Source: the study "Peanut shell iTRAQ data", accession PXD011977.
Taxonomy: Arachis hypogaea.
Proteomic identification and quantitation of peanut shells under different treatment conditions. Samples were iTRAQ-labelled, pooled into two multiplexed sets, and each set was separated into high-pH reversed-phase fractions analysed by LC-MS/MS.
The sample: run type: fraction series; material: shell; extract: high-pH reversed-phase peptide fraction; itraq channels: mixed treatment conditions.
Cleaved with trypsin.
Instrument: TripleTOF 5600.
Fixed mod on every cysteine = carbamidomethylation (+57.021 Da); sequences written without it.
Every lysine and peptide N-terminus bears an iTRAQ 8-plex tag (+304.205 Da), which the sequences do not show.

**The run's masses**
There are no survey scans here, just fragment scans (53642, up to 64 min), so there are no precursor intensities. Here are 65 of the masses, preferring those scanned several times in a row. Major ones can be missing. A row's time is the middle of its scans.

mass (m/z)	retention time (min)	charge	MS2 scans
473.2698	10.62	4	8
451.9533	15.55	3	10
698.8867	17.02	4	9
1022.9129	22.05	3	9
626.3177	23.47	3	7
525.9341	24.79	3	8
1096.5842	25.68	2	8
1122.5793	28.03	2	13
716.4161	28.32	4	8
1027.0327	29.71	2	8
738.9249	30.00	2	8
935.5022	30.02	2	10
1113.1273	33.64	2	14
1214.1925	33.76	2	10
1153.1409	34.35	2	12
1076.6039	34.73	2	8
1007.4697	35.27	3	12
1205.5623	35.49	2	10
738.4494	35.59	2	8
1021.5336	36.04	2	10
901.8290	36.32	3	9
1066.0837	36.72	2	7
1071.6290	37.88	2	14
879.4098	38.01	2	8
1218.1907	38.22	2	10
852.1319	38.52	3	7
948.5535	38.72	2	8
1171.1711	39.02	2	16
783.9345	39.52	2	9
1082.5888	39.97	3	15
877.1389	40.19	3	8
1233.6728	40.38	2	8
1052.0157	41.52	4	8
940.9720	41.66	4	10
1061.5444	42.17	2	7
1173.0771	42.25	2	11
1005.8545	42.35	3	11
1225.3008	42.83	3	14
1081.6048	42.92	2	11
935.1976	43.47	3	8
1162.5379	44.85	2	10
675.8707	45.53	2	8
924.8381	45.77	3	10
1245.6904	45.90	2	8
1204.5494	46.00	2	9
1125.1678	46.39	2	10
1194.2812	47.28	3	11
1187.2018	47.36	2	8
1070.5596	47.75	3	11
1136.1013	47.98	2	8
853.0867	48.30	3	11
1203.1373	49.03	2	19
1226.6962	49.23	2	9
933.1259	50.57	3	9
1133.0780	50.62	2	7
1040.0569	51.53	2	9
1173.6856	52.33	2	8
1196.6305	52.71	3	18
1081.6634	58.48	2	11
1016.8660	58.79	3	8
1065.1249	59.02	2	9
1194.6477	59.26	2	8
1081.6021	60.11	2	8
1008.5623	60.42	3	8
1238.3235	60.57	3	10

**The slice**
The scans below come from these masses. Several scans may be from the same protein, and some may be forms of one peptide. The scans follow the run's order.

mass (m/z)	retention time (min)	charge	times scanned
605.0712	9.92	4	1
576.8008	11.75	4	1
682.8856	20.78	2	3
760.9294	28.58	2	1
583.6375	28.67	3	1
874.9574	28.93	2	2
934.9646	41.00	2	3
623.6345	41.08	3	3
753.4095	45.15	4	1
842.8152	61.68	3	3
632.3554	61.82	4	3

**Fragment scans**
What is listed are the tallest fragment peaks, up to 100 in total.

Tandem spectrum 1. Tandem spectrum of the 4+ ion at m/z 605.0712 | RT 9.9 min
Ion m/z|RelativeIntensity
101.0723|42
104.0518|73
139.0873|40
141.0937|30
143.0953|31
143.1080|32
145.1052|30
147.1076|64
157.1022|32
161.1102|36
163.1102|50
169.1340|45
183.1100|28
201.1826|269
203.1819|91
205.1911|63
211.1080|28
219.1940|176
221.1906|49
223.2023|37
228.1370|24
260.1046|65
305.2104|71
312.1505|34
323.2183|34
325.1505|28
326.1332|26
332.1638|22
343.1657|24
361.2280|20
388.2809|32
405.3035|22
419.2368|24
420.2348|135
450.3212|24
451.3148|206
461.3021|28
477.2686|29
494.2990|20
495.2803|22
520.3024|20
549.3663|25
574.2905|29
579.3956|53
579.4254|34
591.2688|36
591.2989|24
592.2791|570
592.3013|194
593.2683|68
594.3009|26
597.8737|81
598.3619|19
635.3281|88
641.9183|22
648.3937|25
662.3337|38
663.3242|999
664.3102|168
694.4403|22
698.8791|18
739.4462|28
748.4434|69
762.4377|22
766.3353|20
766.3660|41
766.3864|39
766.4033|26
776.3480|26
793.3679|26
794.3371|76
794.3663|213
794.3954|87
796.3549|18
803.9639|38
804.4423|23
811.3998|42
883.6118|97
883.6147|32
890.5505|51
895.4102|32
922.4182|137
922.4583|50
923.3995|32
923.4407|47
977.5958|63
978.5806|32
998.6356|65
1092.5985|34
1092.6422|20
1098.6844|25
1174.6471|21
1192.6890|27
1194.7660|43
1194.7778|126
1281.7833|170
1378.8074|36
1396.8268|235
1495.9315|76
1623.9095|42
First choice: DGDAMQVDSPVDKK
Match confidence: 99%
Annotated peaks: [(104.05, "immonium M"), (260.10, "internal MQ"), (305.21, "whole tag"), (420.23, "b1"), (451.31, "y1"), (477.27, "b2"), (549.37, "y4++"), (592.28, "b3"), (597.87, "y5++"), (635.33, "a4"), (663.32, "b4"), (739.45, "y8-H2O++"), (748.44, "y8++"), (766.37, "a5"), (776.35, "b5-H2O"), (794.37, "b5"), (803.96, "y9-NH3++"), (883.61, "y2"), (922.42, "b6"), (998.64, "y3"), (1194.77, "y5"), (1281.78, "y6"), (1378.81, "y7-H2O"), (1396.83, "y7")]

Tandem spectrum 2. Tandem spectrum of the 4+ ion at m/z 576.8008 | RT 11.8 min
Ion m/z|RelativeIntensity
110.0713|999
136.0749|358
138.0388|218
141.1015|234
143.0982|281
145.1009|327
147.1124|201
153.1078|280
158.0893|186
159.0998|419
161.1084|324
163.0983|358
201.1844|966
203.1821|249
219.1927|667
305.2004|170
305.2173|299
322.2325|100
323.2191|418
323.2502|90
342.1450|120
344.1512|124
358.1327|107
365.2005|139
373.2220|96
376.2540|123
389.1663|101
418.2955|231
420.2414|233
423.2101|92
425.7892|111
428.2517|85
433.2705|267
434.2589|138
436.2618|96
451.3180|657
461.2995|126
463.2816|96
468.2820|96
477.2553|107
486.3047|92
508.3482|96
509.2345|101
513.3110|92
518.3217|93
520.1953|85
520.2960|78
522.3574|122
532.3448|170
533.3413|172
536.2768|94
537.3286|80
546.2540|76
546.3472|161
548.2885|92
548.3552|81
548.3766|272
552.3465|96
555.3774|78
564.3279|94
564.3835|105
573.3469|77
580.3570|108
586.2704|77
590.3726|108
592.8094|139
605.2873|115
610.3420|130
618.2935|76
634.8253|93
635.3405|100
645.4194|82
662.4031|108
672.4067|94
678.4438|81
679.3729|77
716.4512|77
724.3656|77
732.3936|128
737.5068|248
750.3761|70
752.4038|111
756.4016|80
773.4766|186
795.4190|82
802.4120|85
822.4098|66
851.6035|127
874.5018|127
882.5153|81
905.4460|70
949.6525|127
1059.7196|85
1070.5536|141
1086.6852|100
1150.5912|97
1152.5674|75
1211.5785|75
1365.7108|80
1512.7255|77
First choice: LNLAGHCNTVPNCPK isolated at M+1
Match confidence: 55%
Next best: LNLAGHCNTVPN[+0.9840]CPK 35%
Annotated peaks, taking the likeliest candidate: [(110.07, "immonium H"), (418.30, "b1"), (451.32, "y1"), (532.34, "b2"), (548.38, "y2"), (592.81, "b8++"), (634.83, "b9-NH3++"), (645.42, "b3"), (716.45, "b4"), (732.39, "b11-H2O++"), (773.48, "b5"), (1070.55, "b7"), (1512.73, "y10-H2O")]

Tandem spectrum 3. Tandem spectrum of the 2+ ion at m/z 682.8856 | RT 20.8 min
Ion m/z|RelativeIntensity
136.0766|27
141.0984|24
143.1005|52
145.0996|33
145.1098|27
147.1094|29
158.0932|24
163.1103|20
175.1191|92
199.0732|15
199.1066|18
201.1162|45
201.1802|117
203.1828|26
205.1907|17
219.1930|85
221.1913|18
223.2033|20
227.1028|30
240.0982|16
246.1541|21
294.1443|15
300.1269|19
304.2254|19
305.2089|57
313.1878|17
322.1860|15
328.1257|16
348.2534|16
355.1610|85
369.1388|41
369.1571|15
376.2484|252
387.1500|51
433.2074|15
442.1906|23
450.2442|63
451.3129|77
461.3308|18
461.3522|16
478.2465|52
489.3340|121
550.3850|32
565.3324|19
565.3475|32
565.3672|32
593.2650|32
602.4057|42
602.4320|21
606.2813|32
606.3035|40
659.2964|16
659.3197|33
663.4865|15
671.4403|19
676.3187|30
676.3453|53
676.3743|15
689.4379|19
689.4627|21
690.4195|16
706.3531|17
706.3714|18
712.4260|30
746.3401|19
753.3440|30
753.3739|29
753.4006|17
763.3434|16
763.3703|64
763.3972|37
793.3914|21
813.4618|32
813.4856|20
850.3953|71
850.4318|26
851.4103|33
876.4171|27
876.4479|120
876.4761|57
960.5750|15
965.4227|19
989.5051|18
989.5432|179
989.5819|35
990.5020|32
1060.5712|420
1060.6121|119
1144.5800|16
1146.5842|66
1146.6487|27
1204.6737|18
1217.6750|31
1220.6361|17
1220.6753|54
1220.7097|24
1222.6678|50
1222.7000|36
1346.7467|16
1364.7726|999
First choice: AILSPEQFR
Match confidence: 99%
Annotated peaks: [(158.09, "y1-NH3"), (175.12, "y1"), (305.21, "whole tag"), (322.19, "y2"), (348.25, "a1"), (355.16, "internal PEQ"), (376.25, "b1"), (442.19, "internal SPEQ"), (450.24, "y3"), (461.33, "a2"), (489.33, "b2"), (659.32, "y5-NH3"), (671.44, "b4-H2O"), (676.35, "y5"), (689.44, "b4"), (746.34, "y6-NH3"), (763.37, "y6"), (876.45, "y7"), (989.54, "y8"), (1364.77, "parent")]

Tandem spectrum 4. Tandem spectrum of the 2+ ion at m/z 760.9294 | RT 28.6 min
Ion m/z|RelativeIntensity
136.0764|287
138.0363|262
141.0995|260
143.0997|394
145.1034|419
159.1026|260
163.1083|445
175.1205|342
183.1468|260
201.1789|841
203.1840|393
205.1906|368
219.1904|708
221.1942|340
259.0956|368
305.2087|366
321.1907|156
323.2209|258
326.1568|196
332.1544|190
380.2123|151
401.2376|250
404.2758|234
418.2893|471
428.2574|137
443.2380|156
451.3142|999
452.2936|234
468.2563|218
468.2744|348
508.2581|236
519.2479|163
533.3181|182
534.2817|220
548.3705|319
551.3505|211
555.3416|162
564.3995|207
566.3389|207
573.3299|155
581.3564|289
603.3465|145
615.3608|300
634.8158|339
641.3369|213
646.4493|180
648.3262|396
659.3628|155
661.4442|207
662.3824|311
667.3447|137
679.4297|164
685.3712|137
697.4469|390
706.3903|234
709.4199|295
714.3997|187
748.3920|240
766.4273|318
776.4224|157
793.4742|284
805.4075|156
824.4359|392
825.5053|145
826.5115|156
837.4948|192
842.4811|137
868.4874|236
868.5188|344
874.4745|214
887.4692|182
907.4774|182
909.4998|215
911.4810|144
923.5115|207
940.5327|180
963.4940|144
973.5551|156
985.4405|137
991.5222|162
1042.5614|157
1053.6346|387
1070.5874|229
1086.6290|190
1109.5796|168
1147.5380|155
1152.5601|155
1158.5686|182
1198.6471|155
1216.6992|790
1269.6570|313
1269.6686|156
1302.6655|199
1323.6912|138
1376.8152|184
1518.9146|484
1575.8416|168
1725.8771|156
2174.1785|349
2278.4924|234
First choice: YLQDVFK
Match confidence: 99%
Annotated peaks: [(136.08, "immonium Y"), (305.21, "whole tag"), (451.31, "y1"), (468.27, "b1"), (581.36, "b2"), (697.45, "y3"), (709.42, "b3"), (824.44, "b4"), (923.51, "b5"), (940.53, "y5"), (1053.63, "y6"), (1070.59, "b6")]

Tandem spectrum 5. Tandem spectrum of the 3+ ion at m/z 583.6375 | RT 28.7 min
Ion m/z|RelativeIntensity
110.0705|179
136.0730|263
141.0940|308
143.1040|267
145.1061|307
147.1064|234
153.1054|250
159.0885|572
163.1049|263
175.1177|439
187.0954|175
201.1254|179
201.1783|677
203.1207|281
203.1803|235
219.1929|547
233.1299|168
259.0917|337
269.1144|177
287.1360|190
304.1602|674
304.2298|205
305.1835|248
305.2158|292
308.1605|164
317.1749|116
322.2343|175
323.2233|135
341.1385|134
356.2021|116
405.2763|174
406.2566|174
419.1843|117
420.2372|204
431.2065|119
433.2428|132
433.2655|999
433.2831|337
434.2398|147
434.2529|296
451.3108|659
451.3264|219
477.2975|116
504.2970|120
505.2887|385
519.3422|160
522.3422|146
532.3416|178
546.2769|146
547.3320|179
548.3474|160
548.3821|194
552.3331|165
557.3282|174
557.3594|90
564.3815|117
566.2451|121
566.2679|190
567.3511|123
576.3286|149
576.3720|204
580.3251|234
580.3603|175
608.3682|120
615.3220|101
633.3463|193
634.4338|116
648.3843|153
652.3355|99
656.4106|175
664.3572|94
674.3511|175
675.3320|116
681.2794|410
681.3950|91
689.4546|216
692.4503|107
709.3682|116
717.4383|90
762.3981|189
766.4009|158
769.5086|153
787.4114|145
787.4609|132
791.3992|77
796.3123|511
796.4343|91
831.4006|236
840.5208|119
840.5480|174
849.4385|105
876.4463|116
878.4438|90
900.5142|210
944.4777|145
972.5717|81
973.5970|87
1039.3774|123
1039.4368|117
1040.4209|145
First choice: EAQESILQEIER
Match confidence: 99%
Annotated peaks: [(175.12, "y1"), (287.14, "y2-NH3"), (304.16, "y2"), (406.26, "a1"), (434.25, "b1"), (477.30, "a2"), (505.29, "b2"), (633.35, "b3"), (674.35, "y5"), (762.40, "b4"), (831.40, "b5-H2O"), (900.51, "y7")]

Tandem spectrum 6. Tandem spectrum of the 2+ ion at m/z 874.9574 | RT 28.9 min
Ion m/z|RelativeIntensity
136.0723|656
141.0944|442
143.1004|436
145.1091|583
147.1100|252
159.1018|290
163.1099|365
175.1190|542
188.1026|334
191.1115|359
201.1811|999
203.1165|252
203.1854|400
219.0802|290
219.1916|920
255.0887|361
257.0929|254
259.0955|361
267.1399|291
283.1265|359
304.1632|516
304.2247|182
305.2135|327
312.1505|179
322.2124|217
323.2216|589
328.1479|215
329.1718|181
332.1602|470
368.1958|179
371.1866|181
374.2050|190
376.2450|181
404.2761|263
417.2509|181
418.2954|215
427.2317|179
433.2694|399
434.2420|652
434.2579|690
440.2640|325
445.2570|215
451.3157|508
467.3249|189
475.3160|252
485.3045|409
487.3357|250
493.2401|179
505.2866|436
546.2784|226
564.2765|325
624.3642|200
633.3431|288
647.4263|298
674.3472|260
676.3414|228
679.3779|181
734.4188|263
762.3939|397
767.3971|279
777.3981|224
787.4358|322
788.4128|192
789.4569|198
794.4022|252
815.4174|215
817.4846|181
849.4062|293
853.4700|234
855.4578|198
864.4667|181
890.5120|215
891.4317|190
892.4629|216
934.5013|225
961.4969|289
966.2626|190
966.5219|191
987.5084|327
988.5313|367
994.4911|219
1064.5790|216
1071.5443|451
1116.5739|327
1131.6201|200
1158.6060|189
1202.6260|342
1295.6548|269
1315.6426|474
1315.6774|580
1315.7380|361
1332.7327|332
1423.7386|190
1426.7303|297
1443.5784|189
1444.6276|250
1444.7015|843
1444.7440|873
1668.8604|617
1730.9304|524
Same neutral mass as scan 5, at another charge and at about the same time. The peaks in common include that scan's b1, b2, b3, b4, y1, y2 and y5.
First choice: EAQESILQEIER
Match confidence: 90%
Annotated peaks: [(175.12, "y1"), (304.16, "y2"), (305.21, "whole tag"), (417.25, "y3"), (434.26, "b1"), (505.29, "b2"), (546.28, "y4"), (633.34, "b3"), (674.35, "y5"), (762.39, "b4"), (787.44, "y6"), (1116.57, "y9"), (1315.68, "y11")]

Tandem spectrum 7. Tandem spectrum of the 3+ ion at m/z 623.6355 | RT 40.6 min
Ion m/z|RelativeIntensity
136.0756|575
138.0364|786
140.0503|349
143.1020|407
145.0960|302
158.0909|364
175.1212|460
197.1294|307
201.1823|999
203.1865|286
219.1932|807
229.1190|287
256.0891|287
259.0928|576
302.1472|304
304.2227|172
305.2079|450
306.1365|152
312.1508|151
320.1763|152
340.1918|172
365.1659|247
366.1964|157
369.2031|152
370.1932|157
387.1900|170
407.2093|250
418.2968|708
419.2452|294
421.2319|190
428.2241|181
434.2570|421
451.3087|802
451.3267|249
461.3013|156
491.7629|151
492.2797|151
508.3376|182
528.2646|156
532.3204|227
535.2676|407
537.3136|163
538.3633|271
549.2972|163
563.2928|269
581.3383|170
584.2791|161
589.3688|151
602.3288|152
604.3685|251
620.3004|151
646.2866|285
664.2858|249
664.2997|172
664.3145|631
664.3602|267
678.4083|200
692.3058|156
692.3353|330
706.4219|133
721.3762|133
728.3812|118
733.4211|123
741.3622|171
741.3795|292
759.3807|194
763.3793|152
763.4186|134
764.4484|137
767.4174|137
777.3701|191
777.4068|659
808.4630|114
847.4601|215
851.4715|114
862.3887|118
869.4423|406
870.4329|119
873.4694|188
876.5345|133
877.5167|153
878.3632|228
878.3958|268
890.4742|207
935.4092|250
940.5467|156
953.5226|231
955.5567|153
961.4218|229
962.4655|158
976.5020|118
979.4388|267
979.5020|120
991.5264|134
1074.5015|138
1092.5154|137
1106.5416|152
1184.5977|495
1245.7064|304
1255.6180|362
First choice: EEEADTLIEQMTR
Match confidence: 99%
Annotated peaks: [(158.09, "y1-NH3"), (175.12, "y1"), (407.21, "y3"), (434.26, "b1"), (535.27, "y4"), (563.29, "b2"), (646.29, "y5-H2O"), (664.31, "y5"), (692.34, "b3"), (759.38, "y6-H2O"), (763.38, "b4"), (777.41, "y6"), (878.40, "b5"), (890.47, "y7"), (979.44, "b6"), (991.53, "y8"), (1092.52, "b7"), (1106.54, "y9")]

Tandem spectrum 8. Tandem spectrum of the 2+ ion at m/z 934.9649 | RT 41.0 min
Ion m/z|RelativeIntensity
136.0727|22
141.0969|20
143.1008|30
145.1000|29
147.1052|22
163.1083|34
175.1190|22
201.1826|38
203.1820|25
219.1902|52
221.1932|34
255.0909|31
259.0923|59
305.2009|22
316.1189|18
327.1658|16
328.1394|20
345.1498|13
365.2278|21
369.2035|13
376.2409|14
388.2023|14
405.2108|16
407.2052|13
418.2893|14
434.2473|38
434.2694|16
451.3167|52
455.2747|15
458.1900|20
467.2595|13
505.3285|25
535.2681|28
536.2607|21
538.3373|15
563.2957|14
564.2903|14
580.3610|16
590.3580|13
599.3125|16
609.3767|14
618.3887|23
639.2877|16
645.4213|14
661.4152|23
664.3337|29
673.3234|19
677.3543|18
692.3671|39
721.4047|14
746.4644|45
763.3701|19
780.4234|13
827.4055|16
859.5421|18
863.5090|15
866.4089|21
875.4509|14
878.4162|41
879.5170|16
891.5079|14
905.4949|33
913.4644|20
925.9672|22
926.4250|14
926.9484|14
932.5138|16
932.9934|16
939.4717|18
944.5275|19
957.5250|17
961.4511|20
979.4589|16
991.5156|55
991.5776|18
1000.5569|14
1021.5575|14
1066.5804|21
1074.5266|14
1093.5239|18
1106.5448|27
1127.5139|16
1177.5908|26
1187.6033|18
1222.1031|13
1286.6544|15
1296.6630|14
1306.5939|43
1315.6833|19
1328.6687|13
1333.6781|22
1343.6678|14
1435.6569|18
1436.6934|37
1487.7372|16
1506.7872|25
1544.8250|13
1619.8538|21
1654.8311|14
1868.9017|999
The same neutral mass as scan 7, at another charge and at about the same time. The peaks in common include that scan's b4, b5, b6, y1, y3, y4, y8 and y9.
First choice: EEEADTLIEQMTR
Match confidence: 90%
Annotated peaks: [(175.12, "y1"), (407.21, "y3"), (434.25, "b1"), (535.27, "y4"), (563.30, "b2"), (664.33, "a3"), (763.37, "b4"), (878.42, "b5"), (925.97, "parent-H2O++"), (961.45, "b6-H2O"), (979.46, "b6"), (991.52, "y8"), (1074.53, "b7-H2O"), (1106.54, "y9"), (1177.59, "y10"), (1187.60, "b8-H2O"), (1435.66, "y12"), (1868.90, "parent")]

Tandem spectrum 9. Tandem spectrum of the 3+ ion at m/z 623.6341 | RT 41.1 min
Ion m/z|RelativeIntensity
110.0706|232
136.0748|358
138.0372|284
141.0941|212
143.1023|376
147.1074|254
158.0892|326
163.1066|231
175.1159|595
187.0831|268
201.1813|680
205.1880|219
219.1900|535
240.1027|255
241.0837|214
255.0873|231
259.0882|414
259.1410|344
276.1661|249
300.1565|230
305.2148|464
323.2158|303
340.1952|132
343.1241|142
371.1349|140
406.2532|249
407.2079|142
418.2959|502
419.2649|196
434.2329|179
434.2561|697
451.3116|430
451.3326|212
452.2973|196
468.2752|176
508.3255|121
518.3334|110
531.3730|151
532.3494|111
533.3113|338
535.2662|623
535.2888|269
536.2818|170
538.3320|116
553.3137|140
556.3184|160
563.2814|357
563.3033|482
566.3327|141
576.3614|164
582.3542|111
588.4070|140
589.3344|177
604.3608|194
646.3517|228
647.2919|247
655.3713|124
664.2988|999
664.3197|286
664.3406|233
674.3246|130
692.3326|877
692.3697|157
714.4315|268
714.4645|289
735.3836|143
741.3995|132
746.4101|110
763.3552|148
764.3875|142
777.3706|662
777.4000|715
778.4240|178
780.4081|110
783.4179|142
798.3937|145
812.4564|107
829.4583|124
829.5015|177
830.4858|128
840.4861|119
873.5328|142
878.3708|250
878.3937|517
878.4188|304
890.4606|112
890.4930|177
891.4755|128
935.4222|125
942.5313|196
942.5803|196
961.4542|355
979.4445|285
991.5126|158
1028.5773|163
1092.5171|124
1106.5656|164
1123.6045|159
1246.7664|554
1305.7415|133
Same precursor as scan 7 and at about the same time. Shared peaks include that scan's y1, y3, y4, y5, y6, y7, y8 and y9.
First choice: EEEADTLIEQMTR
Match confidence: 99%
Annotated peaks: [(158.09, "y1-NH3"), (175.12, "y1"), (259.14, "y2-NH3"), (276.17, "y2"), (406.25, "a1"), (407.21, "y3"), (434.26, "b1"), (535.27, "y4"), (535.29, "a2"), (563.30, "b2"), (647.29, "y5-NH3"), (664.30, "y5"), (664.34, "a3"), (674.32, "b3-H2O"), (692.33, "b3"), (777.40, "y6"), (878.39, "b5"), (890.46, "y7"), (961.45, "b6-H2O"), (979.44, "b6"), (991.51, "y8"), (1092.52, "b7"), (1106.57, "y9")]

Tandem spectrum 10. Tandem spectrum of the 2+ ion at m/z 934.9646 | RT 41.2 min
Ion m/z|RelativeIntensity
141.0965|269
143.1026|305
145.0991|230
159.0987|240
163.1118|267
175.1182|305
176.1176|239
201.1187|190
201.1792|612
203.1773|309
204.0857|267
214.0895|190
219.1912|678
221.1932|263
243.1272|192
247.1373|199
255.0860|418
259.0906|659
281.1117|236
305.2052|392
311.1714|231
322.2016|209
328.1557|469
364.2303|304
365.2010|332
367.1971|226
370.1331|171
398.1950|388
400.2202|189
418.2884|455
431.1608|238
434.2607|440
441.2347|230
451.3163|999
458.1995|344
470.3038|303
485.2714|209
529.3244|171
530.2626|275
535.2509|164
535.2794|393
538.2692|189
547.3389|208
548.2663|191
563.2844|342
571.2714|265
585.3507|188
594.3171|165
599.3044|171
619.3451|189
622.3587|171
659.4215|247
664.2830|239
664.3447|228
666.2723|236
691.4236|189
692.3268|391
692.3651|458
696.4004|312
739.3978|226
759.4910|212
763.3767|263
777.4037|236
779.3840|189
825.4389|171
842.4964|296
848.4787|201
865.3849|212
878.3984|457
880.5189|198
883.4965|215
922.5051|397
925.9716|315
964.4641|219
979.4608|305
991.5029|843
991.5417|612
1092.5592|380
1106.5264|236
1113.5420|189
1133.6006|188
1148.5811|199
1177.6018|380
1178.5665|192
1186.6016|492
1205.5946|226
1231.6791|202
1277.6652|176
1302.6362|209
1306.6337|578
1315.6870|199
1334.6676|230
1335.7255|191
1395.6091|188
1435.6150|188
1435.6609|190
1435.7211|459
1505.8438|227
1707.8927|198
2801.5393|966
Same precursor as scan 8 and at about the same time. The peaks in common include scan 8's b4, b5, b6, y1, y10 and y12.
First choice: EEEADTLIEQMTR
Match confidence: 99%
Annotated peaks: [(175.12, "y1"), (434.26, "b1"), (664.34, "a3"), (692.33, "b3"), (763.38, "b4"), (777.40, "y6"), (878.40, "b5"), (925.97, "parent-H2O++"), (979.46, "b6"), (991.54, "y8"), (1177.60, "y10"), (1306.63, "y11"), (1334.67, "b9"), (1435.66, "y12")]

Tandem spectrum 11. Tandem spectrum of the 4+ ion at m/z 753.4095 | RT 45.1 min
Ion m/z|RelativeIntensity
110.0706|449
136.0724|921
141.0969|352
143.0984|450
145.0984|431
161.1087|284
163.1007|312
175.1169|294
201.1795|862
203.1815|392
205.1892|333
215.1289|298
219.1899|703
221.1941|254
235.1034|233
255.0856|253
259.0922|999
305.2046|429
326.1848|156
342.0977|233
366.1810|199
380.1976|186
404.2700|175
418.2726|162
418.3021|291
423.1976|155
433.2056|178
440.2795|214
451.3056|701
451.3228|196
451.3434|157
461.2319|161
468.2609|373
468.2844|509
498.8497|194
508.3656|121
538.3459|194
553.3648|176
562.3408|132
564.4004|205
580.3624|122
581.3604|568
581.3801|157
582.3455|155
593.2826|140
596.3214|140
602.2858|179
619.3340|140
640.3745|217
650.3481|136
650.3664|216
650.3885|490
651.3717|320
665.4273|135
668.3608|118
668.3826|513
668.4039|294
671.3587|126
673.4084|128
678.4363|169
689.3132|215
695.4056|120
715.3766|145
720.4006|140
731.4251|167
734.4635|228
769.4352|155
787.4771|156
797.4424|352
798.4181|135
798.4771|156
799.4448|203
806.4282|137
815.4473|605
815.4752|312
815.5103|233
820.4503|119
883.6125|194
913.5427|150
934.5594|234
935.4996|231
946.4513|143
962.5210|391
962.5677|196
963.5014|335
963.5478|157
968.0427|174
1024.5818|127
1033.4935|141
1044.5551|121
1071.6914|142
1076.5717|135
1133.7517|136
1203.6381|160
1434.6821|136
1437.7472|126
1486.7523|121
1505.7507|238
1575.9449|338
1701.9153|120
First choice: YLSFFLEDDAELEHIKK isolated at M+1
Match confidence: 99%
Annotated peaks: [(110.07, "immonium H"), (136.07, "immonium Y"), (440.28, "a1"), (451.32, "y1"), (468.28, "b1"), (498.85, "y3++"), (553.36, "a2"), (581.36, "b2"), (650.39, "b3-H2O"), (668.38, "b3"), (797.44, "b4-H2O"), (815.45, "b4"), (883.61, "y2"), (962.52, "b5"), (968.04, "y11++"), (1024.58, "y12++"), (1133.75, "y4"), (1434.68, "b9"), (1505.75, "b10"), (1575.94, "y8")]

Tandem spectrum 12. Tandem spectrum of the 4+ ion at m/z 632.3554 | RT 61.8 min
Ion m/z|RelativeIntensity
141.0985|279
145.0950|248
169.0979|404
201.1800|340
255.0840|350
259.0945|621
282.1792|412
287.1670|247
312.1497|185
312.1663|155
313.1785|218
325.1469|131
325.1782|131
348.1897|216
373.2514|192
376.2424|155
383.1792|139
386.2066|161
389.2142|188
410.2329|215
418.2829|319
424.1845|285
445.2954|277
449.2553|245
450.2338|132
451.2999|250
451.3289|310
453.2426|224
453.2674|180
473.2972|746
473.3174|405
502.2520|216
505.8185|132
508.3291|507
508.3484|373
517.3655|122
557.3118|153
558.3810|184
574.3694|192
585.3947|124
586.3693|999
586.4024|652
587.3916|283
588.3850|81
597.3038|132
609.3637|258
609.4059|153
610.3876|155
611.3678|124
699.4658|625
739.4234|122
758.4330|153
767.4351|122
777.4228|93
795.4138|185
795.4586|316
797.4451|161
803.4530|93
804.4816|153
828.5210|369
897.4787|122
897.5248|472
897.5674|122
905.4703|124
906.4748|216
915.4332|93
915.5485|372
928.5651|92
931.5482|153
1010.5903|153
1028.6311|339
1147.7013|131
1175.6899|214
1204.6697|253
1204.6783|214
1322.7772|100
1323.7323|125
First choice: PALIESLFFPALQGETGK
Match confidence: 99%
Annotated peaks: [(348.19, "internal SLF"), (473.30, "b2"), (508.35, "y2"), (558.38, "a3"), (699.47, "b4"), (795.46, "y5"), (797.45, "y12-H2O++"), (828.52, "b5"), (897.52, "b6-H2O"), (905.47, "y14-H2O++"), (906.47, "y6-NH3"), (915.55, "b6"), (1028.63, "b7"), (1147.70, "a8"), (1175.69, "b8"), (1204.68, "y9"), (1322.78, "b9")]

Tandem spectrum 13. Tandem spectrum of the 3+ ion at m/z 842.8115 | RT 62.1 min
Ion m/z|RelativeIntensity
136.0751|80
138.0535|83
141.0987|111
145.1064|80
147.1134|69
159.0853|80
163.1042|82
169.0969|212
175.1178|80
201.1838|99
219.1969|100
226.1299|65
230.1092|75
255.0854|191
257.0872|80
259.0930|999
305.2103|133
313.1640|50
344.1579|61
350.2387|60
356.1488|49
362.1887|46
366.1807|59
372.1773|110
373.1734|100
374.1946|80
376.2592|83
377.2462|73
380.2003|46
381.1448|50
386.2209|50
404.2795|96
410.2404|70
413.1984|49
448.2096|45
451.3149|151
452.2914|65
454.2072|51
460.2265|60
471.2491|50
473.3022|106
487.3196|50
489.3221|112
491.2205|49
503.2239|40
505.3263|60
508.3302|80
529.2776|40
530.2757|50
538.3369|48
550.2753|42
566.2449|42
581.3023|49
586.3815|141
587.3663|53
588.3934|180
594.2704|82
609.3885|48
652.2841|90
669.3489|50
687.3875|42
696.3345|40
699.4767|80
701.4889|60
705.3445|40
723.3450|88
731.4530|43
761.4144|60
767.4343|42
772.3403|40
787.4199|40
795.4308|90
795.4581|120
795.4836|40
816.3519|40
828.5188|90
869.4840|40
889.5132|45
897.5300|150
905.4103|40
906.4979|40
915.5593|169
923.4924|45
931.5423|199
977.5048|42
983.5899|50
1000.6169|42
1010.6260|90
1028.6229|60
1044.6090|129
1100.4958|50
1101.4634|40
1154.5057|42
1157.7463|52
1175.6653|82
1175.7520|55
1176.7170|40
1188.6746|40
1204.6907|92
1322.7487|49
Same neutral mass as scan 12, in a different charge state and at about the same time. The peaks in common include scan 12's b2, b4, b5, b6, b7, b9, y5 and y9.
First choice: PALIESLFFPALQGETGK
Match confidence: 99%
Annotated peaks: [(305.21, "whole tag"), (451.31, "y1"), (473.30, "b2"), (508.33, "y2"), (586.38, "b3"), (609.39, "y3"), (699.48, "b4"), (795.46, "y5"), (828.52, "b5"), (897.53, "b6-H2O"), (906.50, "y6-NH3"), (915.56, "b6"), (923.49, "y6"), (1010.63, "b7-H2O"), (1028.62, "b7"), (1204.69, "y9"), (1322.75, "b9")]

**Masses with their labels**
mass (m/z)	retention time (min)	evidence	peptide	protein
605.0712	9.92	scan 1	DGDAMQVDSPVDKK	26S proteasome non-ATPase regulatory subunit 1 homolog (A0A444ZUD7)
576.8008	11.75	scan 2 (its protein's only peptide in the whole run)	LNLAGHCNTVPNCPK isolated at M+1 (uncertain)	Acidic endochitinase (A0A445ACC7) (rests on one peptide)
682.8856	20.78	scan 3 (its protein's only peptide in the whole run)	AILSPEQFR	Peptide-methionine (R)-S-oxide reductase (A0A445BAW2) (rests on one peptide)
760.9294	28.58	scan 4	YLQDVFK	Tryptophan--tRNA ligase, cytoplasmic (A0A444XDK3)
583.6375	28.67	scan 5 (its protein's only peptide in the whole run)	EAQESILQEIER	alpha-amylase (A0A444ZUQ8) (rests on one peptide)
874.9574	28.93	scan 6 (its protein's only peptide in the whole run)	EAQESILQEIER	alpha-amylase (A0A444ZUQ8) (rests on one peptide)
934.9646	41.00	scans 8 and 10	EEEADTLIEQMTR	26S proteasome non-ATPase regulatory subunit 1 homolog (A0A444ZUD7)
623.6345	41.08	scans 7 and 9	EEEADTLIEQMTR	26S proteasome non-ATPase regulatory subunit 1 homolog (A0A444ZUD7)
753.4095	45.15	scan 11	YLSFFLEDDAELEHIKK isolated at M+1	Tryptophan--tRNA ligase, cytoplasmic (A0A444XDK3)
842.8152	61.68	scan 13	PALIESLFFPALQGETGK	Tryptophan--tRNA ligase, cytoplasmic (A0A444XDK3)
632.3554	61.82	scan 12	PALIESLFFPALQGETGK	Tryptophan--tRNA ligase, cytoplasmic (A0A444XDK3)

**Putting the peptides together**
- Scans 1, 7, 8, 9 and 10: 2 peptides of 26S proteasome non-ATPase regulatory subunit 1 homolog (Ahy_B03g062436, A0A444ZUD7). These scans cover residues 599-611 and 915-928 of its 1027 residues.
- Scans 4, 11, 12 and 13: 3 peptides of Tryptophan--tRNA ligase, cytoplasmic (Ahy_B09g095196, A0A444XDK3). These scans cover residues 125-131, 273-290 and 343-359 of its 432 residues.